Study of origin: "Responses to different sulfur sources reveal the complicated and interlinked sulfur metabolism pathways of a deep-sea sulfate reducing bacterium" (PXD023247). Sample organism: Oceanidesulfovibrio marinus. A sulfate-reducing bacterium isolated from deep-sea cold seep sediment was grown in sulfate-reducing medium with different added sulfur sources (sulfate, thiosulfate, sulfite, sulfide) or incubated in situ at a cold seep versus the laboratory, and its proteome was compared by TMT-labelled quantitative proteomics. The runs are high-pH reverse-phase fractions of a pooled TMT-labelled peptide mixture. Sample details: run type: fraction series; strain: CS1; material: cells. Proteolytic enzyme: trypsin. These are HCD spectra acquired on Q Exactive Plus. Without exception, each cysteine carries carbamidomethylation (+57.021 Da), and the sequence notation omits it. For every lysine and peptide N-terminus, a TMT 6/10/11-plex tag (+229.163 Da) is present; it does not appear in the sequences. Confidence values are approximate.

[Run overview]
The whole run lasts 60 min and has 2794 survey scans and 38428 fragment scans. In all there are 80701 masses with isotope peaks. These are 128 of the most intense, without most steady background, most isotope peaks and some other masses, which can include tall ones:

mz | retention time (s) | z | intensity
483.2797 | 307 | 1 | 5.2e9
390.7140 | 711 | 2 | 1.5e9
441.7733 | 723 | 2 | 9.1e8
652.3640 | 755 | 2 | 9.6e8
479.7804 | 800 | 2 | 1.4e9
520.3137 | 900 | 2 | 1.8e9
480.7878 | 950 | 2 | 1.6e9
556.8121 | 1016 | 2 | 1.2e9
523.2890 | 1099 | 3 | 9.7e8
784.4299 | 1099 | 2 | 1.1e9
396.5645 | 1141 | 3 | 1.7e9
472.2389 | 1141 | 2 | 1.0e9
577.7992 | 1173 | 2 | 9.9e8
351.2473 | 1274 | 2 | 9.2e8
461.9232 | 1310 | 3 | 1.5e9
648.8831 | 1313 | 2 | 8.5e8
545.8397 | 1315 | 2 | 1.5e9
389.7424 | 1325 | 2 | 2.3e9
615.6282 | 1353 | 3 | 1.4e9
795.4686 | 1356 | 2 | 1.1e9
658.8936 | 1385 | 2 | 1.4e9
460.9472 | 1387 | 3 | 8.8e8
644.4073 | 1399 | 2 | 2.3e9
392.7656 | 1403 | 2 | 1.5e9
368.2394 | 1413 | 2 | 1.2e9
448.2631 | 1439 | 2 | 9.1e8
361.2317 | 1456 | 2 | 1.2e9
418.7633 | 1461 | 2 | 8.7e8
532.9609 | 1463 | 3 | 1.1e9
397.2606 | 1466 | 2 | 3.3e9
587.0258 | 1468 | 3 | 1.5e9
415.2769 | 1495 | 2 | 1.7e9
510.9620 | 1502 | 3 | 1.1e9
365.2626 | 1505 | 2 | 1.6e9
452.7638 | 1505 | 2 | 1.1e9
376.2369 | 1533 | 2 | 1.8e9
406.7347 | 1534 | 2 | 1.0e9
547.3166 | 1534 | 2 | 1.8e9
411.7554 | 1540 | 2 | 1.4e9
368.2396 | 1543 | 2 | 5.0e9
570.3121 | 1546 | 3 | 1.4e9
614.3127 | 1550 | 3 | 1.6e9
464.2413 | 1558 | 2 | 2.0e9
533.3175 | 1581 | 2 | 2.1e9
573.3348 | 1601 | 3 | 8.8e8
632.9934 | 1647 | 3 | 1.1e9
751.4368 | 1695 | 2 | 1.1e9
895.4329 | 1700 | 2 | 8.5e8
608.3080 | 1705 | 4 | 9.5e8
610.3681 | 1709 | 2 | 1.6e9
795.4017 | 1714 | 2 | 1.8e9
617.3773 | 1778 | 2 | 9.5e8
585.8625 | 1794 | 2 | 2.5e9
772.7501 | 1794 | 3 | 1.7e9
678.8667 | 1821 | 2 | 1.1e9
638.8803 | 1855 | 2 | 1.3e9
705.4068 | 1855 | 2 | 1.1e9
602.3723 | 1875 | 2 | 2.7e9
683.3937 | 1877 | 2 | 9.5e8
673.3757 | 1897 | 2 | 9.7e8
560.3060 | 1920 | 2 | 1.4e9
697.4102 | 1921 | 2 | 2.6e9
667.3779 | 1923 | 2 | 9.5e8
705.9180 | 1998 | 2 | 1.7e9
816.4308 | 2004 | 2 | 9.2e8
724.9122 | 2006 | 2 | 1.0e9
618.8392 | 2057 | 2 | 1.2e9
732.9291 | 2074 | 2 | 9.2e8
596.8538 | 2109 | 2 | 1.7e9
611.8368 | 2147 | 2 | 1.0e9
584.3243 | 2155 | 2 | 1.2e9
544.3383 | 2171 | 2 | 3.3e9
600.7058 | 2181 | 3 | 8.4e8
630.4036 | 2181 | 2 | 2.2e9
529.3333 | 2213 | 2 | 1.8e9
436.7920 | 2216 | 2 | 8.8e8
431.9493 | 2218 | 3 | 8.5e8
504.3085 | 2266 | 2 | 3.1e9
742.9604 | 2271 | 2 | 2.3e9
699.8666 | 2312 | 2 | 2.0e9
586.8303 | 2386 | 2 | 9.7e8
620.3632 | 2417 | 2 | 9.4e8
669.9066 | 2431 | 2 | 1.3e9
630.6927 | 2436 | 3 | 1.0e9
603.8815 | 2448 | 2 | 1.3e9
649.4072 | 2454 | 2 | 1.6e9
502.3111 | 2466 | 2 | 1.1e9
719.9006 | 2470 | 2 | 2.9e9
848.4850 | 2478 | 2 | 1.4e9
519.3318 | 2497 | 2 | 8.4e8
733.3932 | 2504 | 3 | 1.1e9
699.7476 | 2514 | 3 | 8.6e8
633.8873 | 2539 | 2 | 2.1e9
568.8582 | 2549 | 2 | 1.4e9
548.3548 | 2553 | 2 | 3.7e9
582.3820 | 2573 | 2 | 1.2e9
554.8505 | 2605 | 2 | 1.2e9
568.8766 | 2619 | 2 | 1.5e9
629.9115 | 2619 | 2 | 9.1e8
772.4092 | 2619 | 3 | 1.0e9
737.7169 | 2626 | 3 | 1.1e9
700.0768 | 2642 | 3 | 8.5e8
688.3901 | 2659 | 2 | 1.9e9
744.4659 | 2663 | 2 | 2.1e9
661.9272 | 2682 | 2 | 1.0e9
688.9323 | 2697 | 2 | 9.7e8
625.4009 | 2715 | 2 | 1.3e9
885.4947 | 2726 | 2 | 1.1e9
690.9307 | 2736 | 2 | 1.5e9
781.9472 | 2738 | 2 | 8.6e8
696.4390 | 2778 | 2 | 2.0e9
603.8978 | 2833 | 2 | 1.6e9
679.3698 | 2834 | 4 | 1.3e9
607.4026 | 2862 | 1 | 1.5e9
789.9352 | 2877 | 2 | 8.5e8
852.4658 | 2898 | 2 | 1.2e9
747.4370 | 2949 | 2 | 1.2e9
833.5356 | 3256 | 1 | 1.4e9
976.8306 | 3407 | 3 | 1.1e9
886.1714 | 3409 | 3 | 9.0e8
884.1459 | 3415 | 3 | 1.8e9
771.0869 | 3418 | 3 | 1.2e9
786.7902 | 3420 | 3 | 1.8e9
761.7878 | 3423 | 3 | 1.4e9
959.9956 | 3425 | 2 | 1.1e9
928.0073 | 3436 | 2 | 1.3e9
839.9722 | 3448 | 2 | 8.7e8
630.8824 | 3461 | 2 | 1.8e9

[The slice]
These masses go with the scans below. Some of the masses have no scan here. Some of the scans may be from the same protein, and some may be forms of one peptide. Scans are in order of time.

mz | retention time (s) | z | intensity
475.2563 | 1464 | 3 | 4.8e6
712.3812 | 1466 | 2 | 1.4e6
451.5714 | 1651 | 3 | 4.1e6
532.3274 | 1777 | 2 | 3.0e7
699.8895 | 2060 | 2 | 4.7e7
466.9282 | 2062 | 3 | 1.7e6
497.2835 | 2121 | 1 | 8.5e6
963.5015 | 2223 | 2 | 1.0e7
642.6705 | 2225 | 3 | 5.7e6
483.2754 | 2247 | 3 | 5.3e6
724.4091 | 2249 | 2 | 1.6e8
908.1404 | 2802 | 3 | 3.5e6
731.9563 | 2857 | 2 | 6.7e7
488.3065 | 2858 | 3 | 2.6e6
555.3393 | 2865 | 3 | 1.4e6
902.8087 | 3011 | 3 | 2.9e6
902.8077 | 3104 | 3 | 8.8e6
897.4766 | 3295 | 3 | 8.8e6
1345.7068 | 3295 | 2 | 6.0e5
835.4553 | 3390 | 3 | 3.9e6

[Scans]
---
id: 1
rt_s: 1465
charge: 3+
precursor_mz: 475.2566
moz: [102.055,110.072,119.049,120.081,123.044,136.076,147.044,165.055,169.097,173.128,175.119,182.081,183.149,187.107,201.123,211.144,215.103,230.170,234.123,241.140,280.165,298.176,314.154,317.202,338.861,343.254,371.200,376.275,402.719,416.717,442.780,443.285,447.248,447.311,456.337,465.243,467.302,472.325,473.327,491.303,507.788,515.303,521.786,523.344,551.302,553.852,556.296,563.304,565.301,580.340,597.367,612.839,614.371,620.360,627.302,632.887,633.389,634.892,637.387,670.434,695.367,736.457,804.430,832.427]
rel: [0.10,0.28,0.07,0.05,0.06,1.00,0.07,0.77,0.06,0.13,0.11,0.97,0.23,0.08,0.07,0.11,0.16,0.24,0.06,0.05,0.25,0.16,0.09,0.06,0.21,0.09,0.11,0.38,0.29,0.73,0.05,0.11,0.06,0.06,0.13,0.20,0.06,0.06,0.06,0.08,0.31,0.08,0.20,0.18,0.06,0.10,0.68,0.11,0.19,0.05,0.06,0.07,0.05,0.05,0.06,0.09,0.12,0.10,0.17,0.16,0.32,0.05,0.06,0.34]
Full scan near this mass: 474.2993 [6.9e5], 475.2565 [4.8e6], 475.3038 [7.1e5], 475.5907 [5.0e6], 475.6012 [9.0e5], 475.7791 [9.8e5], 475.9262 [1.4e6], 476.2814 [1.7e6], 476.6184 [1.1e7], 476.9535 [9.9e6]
Candidate: HNVDHPISLY
P(correct): 0.99
Source protein: NAD-dependent epimerase (E8L03_14295, A0ABX6NK30)
Peak identities:
182.081	y1
241.140	b2^2
580.340	b3
695.367	b4
832.427	b5
416.717	b5^2
465.243	b6^2
521.786	b7^2
565.301	b8^2
556.296	b8-H2O^2
612.839	b9-H2O^2
804.430	a5
173.128	int(IS-CO)
183.149	int(PI-CO)
187.107	int(VD-CO)
201.123	int(IS)
211.144	int(PI)
215.103	int(VD)
280.165	int(PIS-H2O)
298.176	int(PIS)
110.072	imm(H)
136.076	imm(Y)
230.170	intact tag

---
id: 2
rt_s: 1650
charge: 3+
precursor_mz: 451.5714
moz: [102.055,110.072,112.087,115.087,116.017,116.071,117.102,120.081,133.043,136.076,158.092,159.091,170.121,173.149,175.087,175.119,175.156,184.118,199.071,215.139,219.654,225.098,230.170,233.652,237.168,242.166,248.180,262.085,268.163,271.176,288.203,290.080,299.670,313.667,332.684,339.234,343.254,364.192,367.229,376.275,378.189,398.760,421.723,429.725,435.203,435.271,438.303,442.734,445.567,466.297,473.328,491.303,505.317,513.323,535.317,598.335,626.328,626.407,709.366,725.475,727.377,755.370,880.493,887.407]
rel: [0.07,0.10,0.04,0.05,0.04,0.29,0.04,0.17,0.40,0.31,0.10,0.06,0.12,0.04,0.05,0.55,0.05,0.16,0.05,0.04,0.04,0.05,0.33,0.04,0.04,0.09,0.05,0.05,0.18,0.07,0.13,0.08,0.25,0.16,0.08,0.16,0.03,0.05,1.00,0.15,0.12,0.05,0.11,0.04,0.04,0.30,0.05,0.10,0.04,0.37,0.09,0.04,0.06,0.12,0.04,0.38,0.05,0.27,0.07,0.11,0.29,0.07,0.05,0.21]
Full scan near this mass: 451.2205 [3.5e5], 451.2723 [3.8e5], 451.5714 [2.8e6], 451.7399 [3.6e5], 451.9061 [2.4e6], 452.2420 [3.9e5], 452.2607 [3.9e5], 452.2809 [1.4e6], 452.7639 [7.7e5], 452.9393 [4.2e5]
Candidate: HVCEYFLR
P(correct): 0.99
Source protein: NAD-dependent epimerase (E8L03_14295, A0ABX6NK30)
Peak identities:
175.119	y1
288.203	y2
435.271	y3
598.335	y4
299.670	y4^2
727.377	y5
364.192	y5^2
887.407	y6
367.229	b1
184.118	b1^2
466.297	b2
233.652	b2^2
626.328	b3
313.667	b3^2
755.370	b4
378.189	b4^2
158.092	y1-NH3
271.176	y2-NH3
709.366	y5-H2O
435.203	y6-H2O^2
339.234	a1
438.303	a2
445.567	prec-H2O^3
262.085	int(CE-CO)
290.080	int(CE)
102.055	imm(E)
110.072	imm(H)
112.087	imm(R-NH3)
120.081	imm(F)
133.043	imm(C(cam))
136.076	imm(Y)
230.170	intact tag

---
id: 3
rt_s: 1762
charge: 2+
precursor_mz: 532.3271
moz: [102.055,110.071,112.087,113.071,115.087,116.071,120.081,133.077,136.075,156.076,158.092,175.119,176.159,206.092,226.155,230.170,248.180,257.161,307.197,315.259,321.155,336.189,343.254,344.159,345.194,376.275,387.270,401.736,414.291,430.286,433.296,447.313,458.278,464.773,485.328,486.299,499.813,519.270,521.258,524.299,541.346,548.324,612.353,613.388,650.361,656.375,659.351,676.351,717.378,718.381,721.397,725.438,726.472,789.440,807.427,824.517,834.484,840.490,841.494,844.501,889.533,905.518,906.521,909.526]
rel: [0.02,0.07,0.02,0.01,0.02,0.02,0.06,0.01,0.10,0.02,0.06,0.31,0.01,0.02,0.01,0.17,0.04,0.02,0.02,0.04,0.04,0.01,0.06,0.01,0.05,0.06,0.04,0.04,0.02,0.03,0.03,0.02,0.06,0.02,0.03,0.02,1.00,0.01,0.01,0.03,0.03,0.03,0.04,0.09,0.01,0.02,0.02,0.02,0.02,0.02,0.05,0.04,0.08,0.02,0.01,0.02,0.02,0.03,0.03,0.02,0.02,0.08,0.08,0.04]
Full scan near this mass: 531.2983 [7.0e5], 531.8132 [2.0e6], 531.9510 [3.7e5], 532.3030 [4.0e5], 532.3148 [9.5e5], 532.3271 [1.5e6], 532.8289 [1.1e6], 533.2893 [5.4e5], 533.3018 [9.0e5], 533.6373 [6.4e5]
Candidate: no peptide assigned

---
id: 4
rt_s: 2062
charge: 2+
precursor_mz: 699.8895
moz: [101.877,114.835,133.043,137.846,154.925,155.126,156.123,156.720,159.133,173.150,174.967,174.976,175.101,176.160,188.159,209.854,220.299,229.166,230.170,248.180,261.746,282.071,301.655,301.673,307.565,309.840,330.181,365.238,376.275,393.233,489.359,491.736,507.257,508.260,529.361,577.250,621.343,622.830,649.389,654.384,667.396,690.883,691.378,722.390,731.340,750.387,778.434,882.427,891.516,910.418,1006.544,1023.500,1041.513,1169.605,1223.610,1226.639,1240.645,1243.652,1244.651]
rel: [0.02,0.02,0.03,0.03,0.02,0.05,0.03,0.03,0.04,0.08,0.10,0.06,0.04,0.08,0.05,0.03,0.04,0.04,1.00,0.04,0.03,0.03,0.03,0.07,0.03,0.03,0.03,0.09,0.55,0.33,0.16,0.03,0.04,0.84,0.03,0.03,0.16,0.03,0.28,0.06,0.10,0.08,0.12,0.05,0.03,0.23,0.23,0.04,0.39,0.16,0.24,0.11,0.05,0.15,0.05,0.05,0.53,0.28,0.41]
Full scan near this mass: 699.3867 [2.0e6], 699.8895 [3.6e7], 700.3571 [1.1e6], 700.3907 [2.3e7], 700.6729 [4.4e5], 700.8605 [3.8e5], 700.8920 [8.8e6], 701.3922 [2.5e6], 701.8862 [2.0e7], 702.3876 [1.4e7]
Candidate: YDIECIK
P(correct): 0.99
Source protein: HD domain-containing protein (E8L03_18110, A0ABX6NJG6)
Peak identities:
376.275	y1
489.359	y2
649.389	y3
778.434	y4
891.516	y5
1006.544	y6
393.233	b1
508.260	b2
621.343	b3
750.387	b4
910.418	b5
1023.500	b6
365.238	a1
722.390	a4
882.427	a5
690.883	prec-H2O^2
691.378	prec-NH3^2
133.043	imm(C(cam))
230.170	intact tag

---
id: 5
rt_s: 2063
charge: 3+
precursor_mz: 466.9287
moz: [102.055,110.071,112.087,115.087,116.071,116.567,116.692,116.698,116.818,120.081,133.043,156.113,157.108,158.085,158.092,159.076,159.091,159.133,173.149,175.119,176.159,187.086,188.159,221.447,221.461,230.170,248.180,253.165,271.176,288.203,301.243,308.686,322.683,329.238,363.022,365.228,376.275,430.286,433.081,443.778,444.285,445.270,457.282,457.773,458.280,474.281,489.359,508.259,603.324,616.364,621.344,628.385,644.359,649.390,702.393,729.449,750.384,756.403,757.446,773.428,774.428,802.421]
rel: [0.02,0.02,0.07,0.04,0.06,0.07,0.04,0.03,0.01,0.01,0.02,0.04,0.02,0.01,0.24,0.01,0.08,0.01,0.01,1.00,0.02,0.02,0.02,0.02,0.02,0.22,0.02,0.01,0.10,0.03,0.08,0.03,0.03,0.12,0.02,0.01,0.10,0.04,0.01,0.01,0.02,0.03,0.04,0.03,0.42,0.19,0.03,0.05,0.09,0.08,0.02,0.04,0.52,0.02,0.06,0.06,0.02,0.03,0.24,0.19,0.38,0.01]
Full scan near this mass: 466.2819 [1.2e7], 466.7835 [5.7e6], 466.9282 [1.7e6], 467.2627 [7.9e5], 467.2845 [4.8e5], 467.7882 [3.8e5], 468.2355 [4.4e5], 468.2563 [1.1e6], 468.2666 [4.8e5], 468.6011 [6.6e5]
The same neutral mass as scan 4, at another charge and at about the same time. Recurring here: scan 4's b2, b3, b4, y1, y2 and y3.
Candidate: YDIECIK
P(correct): 0.90
Source protein: HD domain-containing protein (E8L03_18110, A0ABX6NJG6)
Peak identities:
376.275	y1
489.359	y2
649.390	y3
508.259	b2
621.344	b3
750.384	b4
102.055	imm(E)
133.043	imm(C(cam))
230.170	intact tag

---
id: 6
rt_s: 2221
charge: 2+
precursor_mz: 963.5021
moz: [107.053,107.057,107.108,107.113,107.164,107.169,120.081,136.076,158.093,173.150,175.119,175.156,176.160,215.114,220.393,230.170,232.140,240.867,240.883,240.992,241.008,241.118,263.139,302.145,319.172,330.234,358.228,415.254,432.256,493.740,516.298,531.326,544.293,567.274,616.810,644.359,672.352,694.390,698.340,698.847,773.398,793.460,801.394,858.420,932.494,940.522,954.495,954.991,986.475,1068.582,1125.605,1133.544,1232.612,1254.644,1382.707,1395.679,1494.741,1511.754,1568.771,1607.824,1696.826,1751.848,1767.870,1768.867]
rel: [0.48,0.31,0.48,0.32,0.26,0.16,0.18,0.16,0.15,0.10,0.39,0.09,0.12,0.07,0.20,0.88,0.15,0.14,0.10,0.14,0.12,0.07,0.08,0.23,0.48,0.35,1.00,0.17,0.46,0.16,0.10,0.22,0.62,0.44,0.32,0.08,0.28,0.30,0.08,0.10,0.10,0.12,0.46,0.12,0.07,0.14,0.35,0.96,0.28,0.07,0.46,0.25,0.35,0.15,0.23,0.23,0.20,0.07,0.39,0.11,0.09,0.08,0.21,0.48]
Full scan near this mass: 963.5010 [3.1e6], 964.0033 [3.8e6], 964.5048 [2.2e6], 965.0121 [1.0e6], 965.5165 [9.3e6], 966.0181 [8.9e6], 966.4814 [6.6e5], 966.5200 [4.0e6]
Candidate: QGEQEGQFVYVISGR
P(correct): 0.99
Source protein: Crp/Fnr family transcriptional regulator (DQK91_04920, A0A6P1ZJV6)
Peak identities:
175.119	y1
232.140	y2
319.172	y3
432.256	y4
531.326	y5
694.390	y6
793.460	y7
940.522	y8
1068.582	y9
1125.605	y10
1254.644	y11
1382.707	y12
1511.754	y13
1568.771	y14
358.228	b1
415.254	b2
544.293	b3
672.352	b4
801.394	b5
858.420	b6
986.475	b7
1133.544	b8
1232.612	b9
1395.679	b10
1494.741	b11
1607.824	b12
158.093	y1-NH3
215.114	y2-NH3
302.145	y3-NH3
330.234	a1
516.298	a3
644.359	a4
773.398	a5
954.495	prec-H2O^2
954.991	prec-NH3^2
263.139	int(VY)
120.081	imm(F)
136.076	imm(Y)
230.170	intact tag

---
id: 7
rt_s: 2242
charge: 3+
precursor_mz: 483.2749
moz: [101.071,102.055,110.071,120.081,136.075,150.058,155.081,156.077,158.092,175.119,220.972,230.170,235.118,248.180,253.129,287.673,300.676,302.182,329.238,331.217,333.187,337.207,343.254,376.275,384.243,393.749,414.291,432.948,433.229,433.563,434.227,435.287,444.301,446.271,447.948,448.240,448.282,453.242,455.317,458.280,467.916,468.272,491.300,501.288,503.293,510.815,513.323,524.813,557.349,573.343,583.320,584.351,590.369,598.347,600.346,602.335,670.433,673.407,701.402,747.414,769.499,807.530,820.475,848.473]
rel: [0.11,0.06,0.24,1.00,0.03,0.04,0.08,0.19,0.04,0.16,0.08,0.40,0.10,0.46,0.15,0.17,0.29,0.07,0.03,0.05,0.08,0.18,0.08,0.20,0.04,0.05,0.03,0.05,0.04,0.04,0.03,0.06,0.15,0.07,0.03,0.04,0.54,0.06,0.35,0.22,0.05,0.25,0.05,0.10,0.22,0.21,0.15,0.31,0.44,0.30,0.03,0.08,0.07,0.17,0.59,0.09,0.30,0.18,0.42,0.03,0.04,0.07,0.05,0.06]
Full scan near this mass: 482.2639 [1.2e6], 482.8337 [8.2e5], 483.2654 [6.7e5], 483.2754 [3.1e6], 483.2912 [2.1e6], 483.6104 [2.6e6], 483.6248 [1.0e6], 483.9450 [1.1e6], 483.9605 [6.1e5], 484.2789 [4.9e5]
Candidate: TLEQFPGIGTR
P(correct): 0.99
Source protein: Crp/Fnr family transcriptional regulator (DQK91_04920, A0A6P1ZJV6)
Peak identities:
175.119	y1
333.187	y3
446.271	y4
503.293	y5
600.346	y6
300.676	y6^2
747.414	y7
331.217	b1
444.301	b2
573.343	b3
701.402	b4
848.473	b5
158.092	y1-NH3
583.320	y6-NH3
673.407	a4
820.475	a5
101.071	imm(Q)
102.055	imm(E)
120.081	imm(F)
230.170	intact tag

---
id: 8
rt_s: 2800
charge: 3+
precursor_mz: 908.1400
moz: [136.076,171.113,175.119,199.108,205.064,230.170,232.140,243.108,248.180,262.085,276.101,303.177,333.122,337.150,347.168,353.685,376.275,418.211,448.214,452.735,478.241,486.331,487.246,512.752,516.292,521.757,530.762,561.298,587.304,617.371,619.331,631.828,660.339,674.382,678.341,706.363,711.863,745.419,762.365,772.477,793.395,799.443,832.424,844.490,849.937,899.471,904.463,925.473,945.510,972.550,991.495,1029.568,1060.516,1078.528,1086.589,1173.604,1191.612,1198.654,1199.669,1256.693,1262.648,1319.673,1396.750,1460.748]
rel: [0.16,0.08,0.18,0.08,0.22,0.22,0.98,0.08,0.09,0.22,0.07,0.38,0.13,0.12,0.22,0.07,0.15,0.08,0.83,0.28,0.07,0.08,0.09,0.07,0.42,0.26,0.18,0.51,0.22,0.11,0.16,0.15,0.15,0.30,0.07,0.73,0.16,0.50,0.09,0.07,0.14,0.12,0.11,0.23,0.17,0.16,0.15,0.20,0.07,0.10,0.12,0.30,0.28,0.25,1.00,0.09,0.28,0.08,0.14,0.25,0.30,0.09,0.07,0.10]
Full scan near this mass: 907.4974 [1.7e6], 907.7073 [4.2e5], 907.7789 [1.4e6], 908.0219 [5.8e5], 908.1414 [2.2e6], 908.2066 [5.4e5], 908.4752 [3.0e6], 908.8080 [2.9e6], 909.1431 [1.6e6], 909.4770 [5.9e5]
Candidate: EM(ox)LSPTSSIAGM(ox)GLGGQVALITDGR
P(correct): 0.99
Source protein: Dihydroxy-acid dehydratase (ilvD, A0A6P1ZKK4)
Peak identities:
175.119	y1
232.140	y2
347.168	y3
448.214	y4
561.298	y5
674.382	y6
745.419	y7
844.490	y8
972.550	y9
1029.568	y10
1086.589	y11
1199.669	y12
1256.693	y13
1460.748	y15
619.331	b3
706.363	b4
904.463	b6
991.495	b7
1078.528	b8
1191.612	b9
1262.648	b10
1319.673	b11
1396.750	y15-CH4SO
1060.516	b8-H2O
1173.604	b9-H2O
1198.654	b10-CH4SO
171.113	int(GL)
199.108	int(PT)
205.064	int(GM(ox))
243.108	int(GGQ)
262.085	int(GM(ox)G)
276.101	int(AGM(ox))
333.122	int(AGM(ox)G)
230.170	intact tag

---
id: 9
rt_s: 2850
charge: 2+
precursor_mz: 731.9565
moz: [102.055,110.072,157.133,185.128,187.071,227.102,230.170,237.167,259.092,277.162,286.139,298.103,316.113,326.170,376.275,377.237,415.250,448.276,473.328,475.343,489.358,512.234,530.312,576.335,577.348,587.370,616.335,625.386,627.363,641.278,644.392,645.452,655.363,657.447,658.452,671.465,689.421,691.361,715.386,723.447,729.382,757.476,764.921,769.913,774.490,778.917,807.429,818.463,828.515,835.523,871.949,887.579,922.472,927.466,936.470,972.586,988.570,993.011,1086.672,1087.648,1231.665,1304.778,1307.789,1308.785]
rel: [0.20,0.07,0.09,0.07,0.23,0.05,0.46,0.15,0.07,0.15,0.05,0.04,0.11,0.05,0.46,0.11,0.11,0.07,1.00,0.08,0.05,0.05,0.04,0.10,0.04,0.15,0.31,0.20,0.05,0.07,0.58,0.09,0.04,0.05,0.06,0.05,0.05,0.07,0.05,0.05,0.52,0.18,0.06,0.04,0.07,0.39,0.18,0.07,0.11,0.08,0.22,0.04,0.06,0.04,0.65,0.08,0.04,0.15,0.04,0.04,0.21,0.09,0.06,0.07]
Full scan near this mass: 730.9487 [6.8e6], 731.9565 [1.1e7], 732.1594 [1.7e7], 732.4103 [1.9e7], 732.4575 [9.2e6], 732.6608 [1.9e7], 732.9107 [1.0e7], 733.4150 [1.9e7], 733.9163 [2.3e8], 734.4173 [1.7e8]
Candidate: FAQIEGLVK
P(correct): 0.99
Source protein: HD domain-containing protein (E8L03_18110, A0ABX6NJG6)
Peak identities:
376.275	y1
475.343	y2
645.452	y4
774.490	y5
887.579	y6
1086.672	y8
377.237	b1
448.276	b2
576.335	b3
689.421	b4
818.463	b5
988.570	b7
1087.648	b8
757.476	y5-NH3
723.447	prec-NH3^2
102.055	imm(E)
230.170	intact tag
Likely co-fragmented peptide: GQPLPLHSGDPEVGEEILAIGNPK (4+), giving b2 415.250, y2 473.328, y3 587.370, b4 625.386, y4 644.392, y6 828.515, b6 835.523, b7 972.586, b10 1231.665

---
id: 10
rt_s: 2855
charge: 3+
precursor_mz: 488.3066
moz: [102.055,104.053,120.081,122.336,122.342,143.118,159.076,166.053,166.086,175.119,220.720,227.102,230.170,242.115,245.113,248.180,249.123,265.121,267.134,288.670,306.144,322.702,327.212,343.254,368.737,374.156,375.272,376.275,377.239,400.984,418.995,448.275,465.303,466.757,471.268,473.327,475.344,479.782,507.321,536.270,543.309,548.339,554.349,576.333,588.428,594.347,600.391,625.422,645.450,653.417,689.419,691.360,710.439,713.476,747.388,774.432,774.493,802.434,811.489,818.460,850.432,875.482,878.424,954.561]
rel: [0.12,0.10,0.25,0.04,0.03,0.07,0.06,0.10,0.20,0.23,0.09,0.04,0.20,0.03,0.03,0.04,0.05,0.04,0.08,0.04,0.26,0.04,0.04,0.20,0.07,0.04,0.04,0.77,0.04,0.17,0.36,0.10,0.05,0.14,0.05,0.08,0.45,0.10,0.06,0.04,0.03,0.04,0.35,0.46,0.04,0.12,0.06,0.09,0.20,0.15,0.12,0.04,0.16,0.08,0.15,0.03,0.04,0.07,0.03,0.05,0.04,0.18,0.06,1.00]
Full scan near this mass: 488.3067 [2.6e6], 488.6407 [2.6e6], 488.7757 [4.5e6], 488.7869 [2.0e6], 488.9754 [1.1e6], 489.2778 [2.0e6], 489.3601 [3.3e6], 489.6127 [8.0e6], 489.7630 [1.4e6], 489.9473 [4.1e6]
Same neutral mass as scan 9, in a different charge state and at about the same time. Shared peaks include that scan's b2, b3, b4, b5, y1, y2, y4 and y5.
Candidate: FAQIEGLVK
P(correct): 0.99
Source protein: HD domain-containing protein (E8L03_18110, A0ABX6NJG6)
Peak identities:
376.275	y1
475.344	y2
588.428	y3
645.450	y4
774.493	y5
377.239	b1
448.275	b2
576.333	b3
689.419	b4
818.460	b5
875.482	b6
548.339	a3
102.055	imm(E)
120.081	imm(F)
230.170	intact tag

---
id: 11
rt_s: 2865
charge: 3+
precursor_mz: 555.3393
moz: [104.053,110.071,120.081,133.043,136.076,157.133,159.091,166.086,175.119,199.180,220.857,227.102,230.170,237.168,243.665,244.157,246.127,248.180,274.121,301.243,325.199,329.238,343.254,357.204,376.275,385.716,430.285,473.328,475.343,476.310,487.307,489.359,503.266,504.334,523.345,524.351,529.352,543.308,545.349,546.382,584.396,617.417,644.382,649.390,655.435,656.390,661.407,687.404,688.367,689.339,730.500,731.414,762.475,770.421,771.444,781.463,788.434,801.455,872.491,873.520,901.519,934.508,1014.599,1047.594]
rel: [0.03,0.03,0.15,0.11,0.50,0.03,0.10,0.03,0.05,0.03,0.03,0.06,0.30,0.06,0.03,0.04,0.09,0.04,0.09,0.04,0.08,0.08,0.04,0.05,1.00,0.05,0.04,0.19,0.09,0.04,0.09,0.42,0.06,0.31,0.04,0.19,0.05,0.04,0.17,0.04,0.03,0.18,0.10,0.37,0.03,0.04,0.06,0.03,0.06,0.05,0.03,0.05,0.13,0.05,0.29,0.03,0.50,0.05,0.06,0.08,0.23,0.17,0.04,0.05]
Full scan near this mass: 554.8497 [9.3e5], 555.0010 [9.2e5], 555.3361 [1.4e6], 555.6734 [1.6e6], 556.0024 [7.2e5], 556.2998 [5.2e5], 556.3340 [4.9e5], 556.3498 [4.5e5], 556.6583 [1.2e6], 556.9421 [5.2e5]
Candidate: TTLPEYLLQK
P(correct): 0.99
Source protein: HD domain-containing protein (E8L03_18110, A0ABX6NJG6)
Peak identities:
376.275	y1
504.334	y2
617.417	y3
730.500	y4
545.349	b3
771.444	b5
934.508	b6
1047.594	b7
487.307	y2-NH3
244.157	y2-NH3^2
136.076	imm(Y)
230.170	intact tag

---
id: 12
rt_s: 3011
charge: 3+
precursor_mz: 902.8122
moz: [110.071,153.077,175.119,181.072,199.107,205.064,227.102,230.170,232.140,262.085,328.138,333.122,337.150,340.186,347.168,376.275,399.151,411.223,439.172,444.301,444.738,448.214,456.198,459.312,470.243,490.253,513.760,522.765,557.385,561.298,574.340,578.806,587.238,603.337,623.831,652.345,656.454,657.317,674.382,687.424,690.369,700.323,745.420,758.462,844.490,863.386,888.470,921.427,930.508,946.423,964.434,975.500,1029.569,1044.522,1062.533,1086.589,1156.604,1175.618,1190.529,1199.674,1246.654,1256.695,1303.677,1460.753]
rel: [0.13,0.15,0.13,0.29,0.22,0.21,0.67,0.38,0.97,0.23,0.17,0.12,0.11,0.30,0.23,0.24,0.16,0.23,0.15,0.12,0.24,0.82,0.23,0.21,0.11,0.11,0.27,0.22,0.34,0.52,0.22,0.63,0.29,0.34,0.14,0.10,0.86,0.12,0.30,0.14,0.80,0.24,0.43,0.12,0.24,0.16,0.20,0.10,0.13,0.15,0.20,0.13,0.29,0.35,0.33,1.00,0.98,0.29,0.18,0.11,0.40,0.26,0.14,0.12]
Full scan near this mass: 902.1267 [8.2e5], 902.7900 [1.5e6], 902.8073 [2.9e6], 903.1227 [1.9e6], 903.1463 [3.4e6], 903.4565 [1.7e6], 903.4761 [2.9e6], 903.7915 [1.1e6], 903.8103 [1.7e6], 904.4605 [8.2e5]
Compared with scan 8, this peptide measures about 15.98 Da lighter. Recurring here: that scan's y6, y7, y8, y10, y11, y12, y13 and y15. Moved by the same mass: that scan's b3 to 603.337, b4 to 690.369, b6 to 888.470, b7 to 975.500, b8 to 1062.533.
Candidate: EMLSPTSSIAGM(ox)GLGGQVALITDGR
P(correct): 0.90
Source protein: Dihydroxy-acid dehydratase (ilvD, A0A6P1ZKK4)
Peak identities:
175.119	y1
232.140	y2
347.168	y3
448.214	y4
561.298	y5
674.382	y6
745.420	y7
844.490	y8
1029.569	y10
1086.589	y11
1199.674	y12
1256.695	y13
1460.753	y15
490.253	b2
603.337	b3
690.369	b4
888.470	b6
975.500	b7
1062.533	b8
1175.618	b9
1246.654	b10
1303.677	b11
1044.522	b8-H2O
199.107	int(PT)
205.064	int(GM(ox))
262.085	int(GM(ox)G)
333.122	int(AGM(ox)G)
230.170	intact tag

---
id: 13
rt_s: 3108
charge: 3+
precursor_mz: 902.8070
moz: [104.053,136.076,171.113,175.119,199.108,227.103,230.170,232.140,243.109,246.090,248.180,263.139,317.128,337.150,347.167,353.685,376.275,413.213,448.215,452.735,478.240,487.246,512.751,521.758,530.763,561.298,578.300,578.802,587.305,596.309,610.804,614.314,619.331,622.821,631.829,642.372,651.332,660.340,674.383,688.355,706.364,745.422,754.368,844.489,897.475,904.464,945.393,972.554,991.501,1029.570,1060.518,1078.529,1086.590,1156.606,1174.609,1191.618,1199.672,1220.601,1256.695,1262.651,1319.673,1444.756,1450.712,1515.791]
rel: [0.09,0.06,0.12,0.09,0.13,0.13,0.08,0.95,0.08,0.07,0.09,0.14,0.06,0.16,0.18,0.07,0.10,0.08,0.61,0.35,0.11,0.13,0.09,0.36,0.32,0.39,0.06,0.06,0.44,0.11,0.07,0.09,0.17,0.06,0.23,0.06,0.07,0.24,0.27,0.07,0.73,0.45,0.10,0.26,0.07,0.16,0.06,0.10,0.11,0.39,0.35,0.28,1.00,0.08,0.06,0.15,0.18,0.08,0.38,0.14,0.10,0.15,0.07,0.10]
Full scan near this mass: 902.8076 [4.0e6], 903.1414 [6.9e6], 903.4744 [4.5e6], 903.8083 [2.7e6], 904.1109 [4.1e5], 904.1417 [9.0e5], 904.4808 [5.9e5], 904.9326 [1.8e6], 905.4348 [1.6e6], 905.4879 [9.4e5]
The same precursor as scan 12, but 2 min later. A modification may sit on another residue here, which would move the fragments between the two sites. Recurring here: that scan's y5, y6, y7, y8, y10, y11, y12 and y13.
Candidate: EM(ox)LSPTSSIAGMGLGGQVALITDGR
P(correct): 0.99
Source protein: Dihydroxy-acid dehydratase (ilvD, A0A6P1ZKK4)
Peak identities:
175.119	y1
232.140	y2
347.167	y3
448.215	y4
561.298	y5
674.383	y6
745.422	y7
844.489	y8
972.554	y9
1029.570	y10
1086.590	y11
1199.672	y12
1256.695	y13
1444.756	y15
1515.791	y16
1174.609	y24^2
619.331	b3
706.364	b4
904.464	b6
991.501	b7
1078.529	b8
1191.618	b9
1262.651	b10
1319.673	b11
1450.712	b12
688.355	b4-H2O
1060.518	b8-H2O
171.113	int(GL)
199.108	int(PT)
243.109	int(GGQ)
246.090	int(GMG)
317.128	int(AGMG)
104.053	imm(M)
230.170	intact tag

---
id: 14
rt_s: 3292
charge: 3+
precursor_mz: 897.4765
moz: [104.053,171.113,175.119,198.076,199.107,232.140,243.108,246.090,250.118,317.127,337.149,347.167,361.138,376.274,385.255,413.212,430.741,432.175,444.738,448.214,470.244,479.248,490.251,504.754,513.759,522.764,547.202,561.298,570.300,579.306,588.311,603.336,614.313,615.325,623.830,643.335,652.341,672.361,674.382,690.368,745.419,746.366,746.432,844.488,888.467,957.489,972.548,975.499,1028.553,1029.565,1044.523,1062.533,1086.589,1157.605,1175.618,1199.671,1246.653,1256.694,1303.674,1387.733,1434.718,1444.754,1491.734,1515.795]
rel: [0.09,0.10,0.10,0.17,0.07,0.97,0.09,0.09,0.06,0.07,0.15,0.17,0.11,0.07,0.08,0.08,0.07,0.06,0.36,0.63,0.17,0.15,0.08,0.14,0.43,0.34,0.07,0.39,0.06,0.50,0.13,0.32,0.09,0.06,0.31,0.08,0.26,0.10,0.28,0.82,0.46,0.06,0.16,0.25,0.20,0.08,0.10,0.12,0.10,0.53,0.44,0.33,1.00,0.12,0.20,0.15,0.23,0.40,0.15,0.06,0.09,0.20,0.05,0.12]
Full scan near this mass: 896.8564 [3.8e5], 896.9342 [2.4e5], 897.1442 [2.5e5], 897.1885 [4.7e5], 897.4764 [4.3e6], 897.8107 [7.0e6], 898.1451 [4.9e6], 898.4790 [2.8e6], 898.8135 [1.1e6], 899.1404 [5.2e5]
Relative to scan 13, this peptide measures about 15.99 Da lighter. Shared peaks include that scan's y8, y9, y10, y11, y12, y13, y15 and y16. Shifted by that mass: scan 13's b3 to 603.336, b4 to 690.368, b6 to 888.467, b7 to 975.499, b8 to 1062.533.
Candidate: EMLSPTSSIAGMGLGGQVALITDGR
P(correct): 0.99
Source protein: Dihydroxy-acid dehydratase (ilvD, A0A6P1ZKK4)
Peak identities:
175.119	y1
232.140	y2
347.167	y3
448.214	y4
561.298	y5
674.382	y6
745.419	y7
844.488	y8
972.548	y9
1029.565	y10
1086.589	y11
1199.671	y12
1256.694	y13
1387.733	y14
1444.754	y15
1515.795	y16
490.251	b2
603.336	b3
690.368	b4
888.467	b6
975.499	b7
1062.533	b8
1175.618	b9
1246.653	b10
1303.674	b11
1434.718	b12
1491.734	b13
672.361	b4-H2O
957.489	b7-H2O
1157.605	b9-H2O
171.113	int(GL)
199.107	int(PT)
243.108	int(GGQ)
246.090	int(GMG)
317.127	int(AGMG)
104.053	imm(M)

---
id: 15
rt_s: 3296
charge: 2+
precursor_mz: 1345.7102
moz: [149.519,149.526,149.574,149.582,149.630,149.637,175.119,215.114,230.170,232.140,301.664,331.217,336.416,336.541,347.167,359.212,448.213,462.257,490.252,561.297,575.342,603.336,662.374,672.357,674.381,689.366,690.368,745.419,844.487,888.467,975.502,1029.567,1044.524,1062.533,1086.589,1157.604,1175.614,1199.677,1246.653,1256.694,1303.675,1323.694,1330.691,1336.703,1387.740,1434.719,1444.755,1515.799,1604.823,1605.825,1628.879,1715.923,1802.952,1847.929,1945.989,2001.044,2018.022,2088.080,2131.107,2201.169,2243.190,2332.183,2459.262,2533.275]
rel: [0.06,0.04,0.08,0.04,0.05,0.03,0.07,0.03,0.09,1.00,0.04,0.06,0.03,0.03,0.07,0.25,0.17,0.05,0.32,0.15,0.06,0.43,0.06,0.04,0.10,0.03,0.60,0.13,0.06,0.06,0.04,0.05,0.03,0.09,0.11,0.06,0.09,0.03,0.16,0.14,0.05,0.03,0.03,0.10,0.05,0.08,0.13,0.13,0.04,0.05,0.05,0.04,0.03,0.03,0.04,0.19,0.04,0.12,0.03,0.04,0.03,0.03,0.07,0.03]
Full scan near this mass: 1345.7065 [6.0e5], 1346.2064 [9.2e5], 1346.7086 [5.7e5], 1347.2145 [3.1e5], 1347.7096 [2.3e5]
Same neutral mass as scan 14, in a different charge state and at about the same time. Recurring here: that scan's y8, y10, y11, y12, y13, y14, y15 and y16.
Candidate: EMLSPTSSIAGMGLGGQVALITDGR
P(correct): 0.99
Source protein: Dihydroxy-acid dehydratase (ilvD, A0A6P1ZKK4)
Peak identities:
175.119	y1
232.140	y2
347.167	y3
448.213	y4
561.297	y5
674.381	y6
745.419	y7
844.487	y8
1029.567	y10
1086.589	y11
1199.677	y12
1256.694	y13
1387.740	y14
1444.755	y15
1515.799	y16
1628.879	y17
1715.923	y18
1802.952	y19
2001.044	y21
2088.080	y22
2201.169	y23
2332.183	y24
359.212	b1
490.252	b2
603.336	b3
690.368	b4
888.467	b6
975.502	b7
1062.533	b8
1175.614	b9
1246.653	b10
1303.675	b11
1434.719	b12
1604.823	b14
1945.989	b18
2243.190	b21
2459.262	b23
215.114	y2-NH3
672.357	b4-H2O
1157.604	b9-H2O
331.217	a1
462.257	a2
575.342	a3
662.374	a4
1336.703	prec-H2O^2
230.170	intact tag
1605.825	b14 13C

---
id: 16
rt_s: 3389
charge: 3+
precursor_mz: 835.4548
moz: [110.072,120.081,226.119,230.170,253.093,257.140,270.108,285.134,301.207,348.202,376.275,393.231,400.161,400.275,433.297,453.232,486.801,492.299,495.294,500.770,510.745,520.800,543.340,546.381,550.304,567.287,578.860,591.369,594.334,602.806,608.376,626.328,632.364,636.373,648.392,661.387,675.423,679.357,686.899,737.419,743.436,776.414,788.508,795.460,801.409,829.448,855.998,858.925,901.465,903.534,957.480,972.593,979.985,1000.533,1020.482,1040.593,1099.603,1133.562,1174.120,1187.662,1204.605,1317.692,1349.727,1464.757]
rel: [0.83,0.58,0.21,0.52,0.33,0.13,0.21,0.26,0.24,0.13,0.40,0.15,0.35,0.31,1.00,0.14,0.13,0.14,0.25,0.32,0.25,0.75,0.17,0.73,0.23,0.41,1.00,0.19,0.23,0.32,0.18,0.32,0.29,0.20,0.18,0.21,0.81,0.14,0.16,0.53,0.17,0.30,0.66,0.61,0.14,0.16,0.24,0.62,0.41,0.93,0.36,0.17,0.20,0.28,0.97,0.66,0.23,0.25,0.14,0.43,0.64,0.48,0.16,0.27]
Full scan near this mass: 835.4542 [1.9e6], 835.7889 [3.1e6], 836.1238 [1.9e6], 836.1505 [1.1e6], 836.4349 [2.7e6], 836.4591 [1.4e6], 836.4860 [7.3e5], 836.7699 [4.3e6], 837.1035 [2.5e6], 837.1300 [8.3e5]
Candidate: AVGGFDEDLAIFHDIELGK
P(correct): 0.99
Source protein: Glycosyltransferase family 2 protein (E8L03_01825, A0ABX6NAX5)
Peak identities:
376.275	y1
433.297	y2
546.381	y3
675.423	y4
788.508	y5
903.534	y6
1040.593	y7
520.800	y7^2
1187.662	y8
594.334	y8^2
301.207	b1
400.275	b2
661.387	b5
776.414	b6
1020.482	b8
1133.562	b9
1204.605	b10
1317.692	b11
1464.757	b12
801.409	b13^2
858.925	b14^2
979.985	b16^2
829.448	prec-H2O^3
253.093	int(HD)
257.140	int(FH-CO)
285.134	int(FH)
400.161	int(FHD)
110.072	imm(H)
120.081	imm(F)
230.170	intact tag

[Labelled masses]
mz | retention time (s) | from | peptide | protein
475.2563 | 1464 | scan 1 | HNVDHPISLY | NAD-dependent epimerase (A0ABX6NK30)
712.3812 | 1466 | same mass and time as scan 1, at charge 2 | HNVDHPISLY | NAD-dependent epimerase (A0ABX6NK30)
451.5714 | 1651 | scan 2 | HVCEYFLR | NAD-dependent epimerase (A0ABX6NK30)
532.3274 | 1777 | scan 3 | unassigned | -
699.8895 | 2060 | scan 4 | YDIECIK | HD domain-containing protein (A0ABX6NJG6)
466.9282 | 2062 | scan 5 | YDIECIK | HD domain-containing protein (A0ABX6NJG6)
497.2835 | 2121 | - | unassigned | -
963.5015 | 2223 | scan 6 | QGEQEGQFVYVISGR | Crp/Fnr family transcriptional regulator (A0A6P1ZJV6)
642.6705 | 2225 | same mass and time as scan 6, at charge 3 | QGEQEGQFVYVISGR | Crp/Fnr family transcriptional regulator (A0A6P1ZJV6)
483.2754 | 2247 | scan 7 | TLEQFPGIGTR | Crp/Fnr family transcriptional regulator (A0A6P1ZJV6)
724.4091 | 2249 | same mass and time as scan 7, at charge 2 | TLEQFPGIGTR | Crp/Fnr family transcriptional regulator (A0A6P1ZJV6)
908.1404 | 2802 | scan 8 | EM(ox)LSPTSSIAGM(ox)GLGGQVALITDGR | ilvD
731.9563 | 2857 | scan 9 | FAQIEGLVK | HD domain-containing protein (A0ABX6NJG6)
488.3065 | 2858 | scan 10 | FAQIEGLVK | HD domain-containing protein (A0ABX6NJG6)
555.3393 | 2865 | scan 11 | TTLPEYLLQK | HD domain-containing protein (A0ABX6NJG6)
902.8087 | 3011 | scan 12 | EMLSPTSSIAGM(ox)GLGGQVALITDGR | ilvD
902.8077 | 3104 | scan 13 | EM(ox)LSPTSSIAGMGLGGQVALITDGR | ilvD
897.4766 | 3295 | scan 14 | EMLSPTSSIAGMGLGGQVALITDGR | ilvD
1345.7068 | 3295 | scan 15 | EMLSPTSSIAGMGLGGQVALITDGR | ilvD
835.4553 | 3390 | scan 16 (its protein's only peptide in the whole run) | AVGGFDEDLAIFHDIELGK | Glycosyltransferase family 2 protein (A0ABX6NAX5) (rests on one peptide)

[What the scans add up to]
- Scans 1 and 2: 2 peptides of NAD-dependent epimerase (E8L03_14295, A0ABX6NK30). These scans cover residues 15-22 and 144-153 of its 336 residues.
- Scans 4, 5, 9, 10 and 11: 3 peptides of HD domain-containing protein (E8L03_18110, A0ABX6NJG6). These scans cover residues 132-140, 206-215 and 315-321 of its 333 residues.
- Scans 6 and 7: 2 peptides of Crp/Fnr family transcriptional regulator (DQK91_04920, A0A6P1ZJV6). These scans cover residues 69-83 and 137-147 of its 179 residues.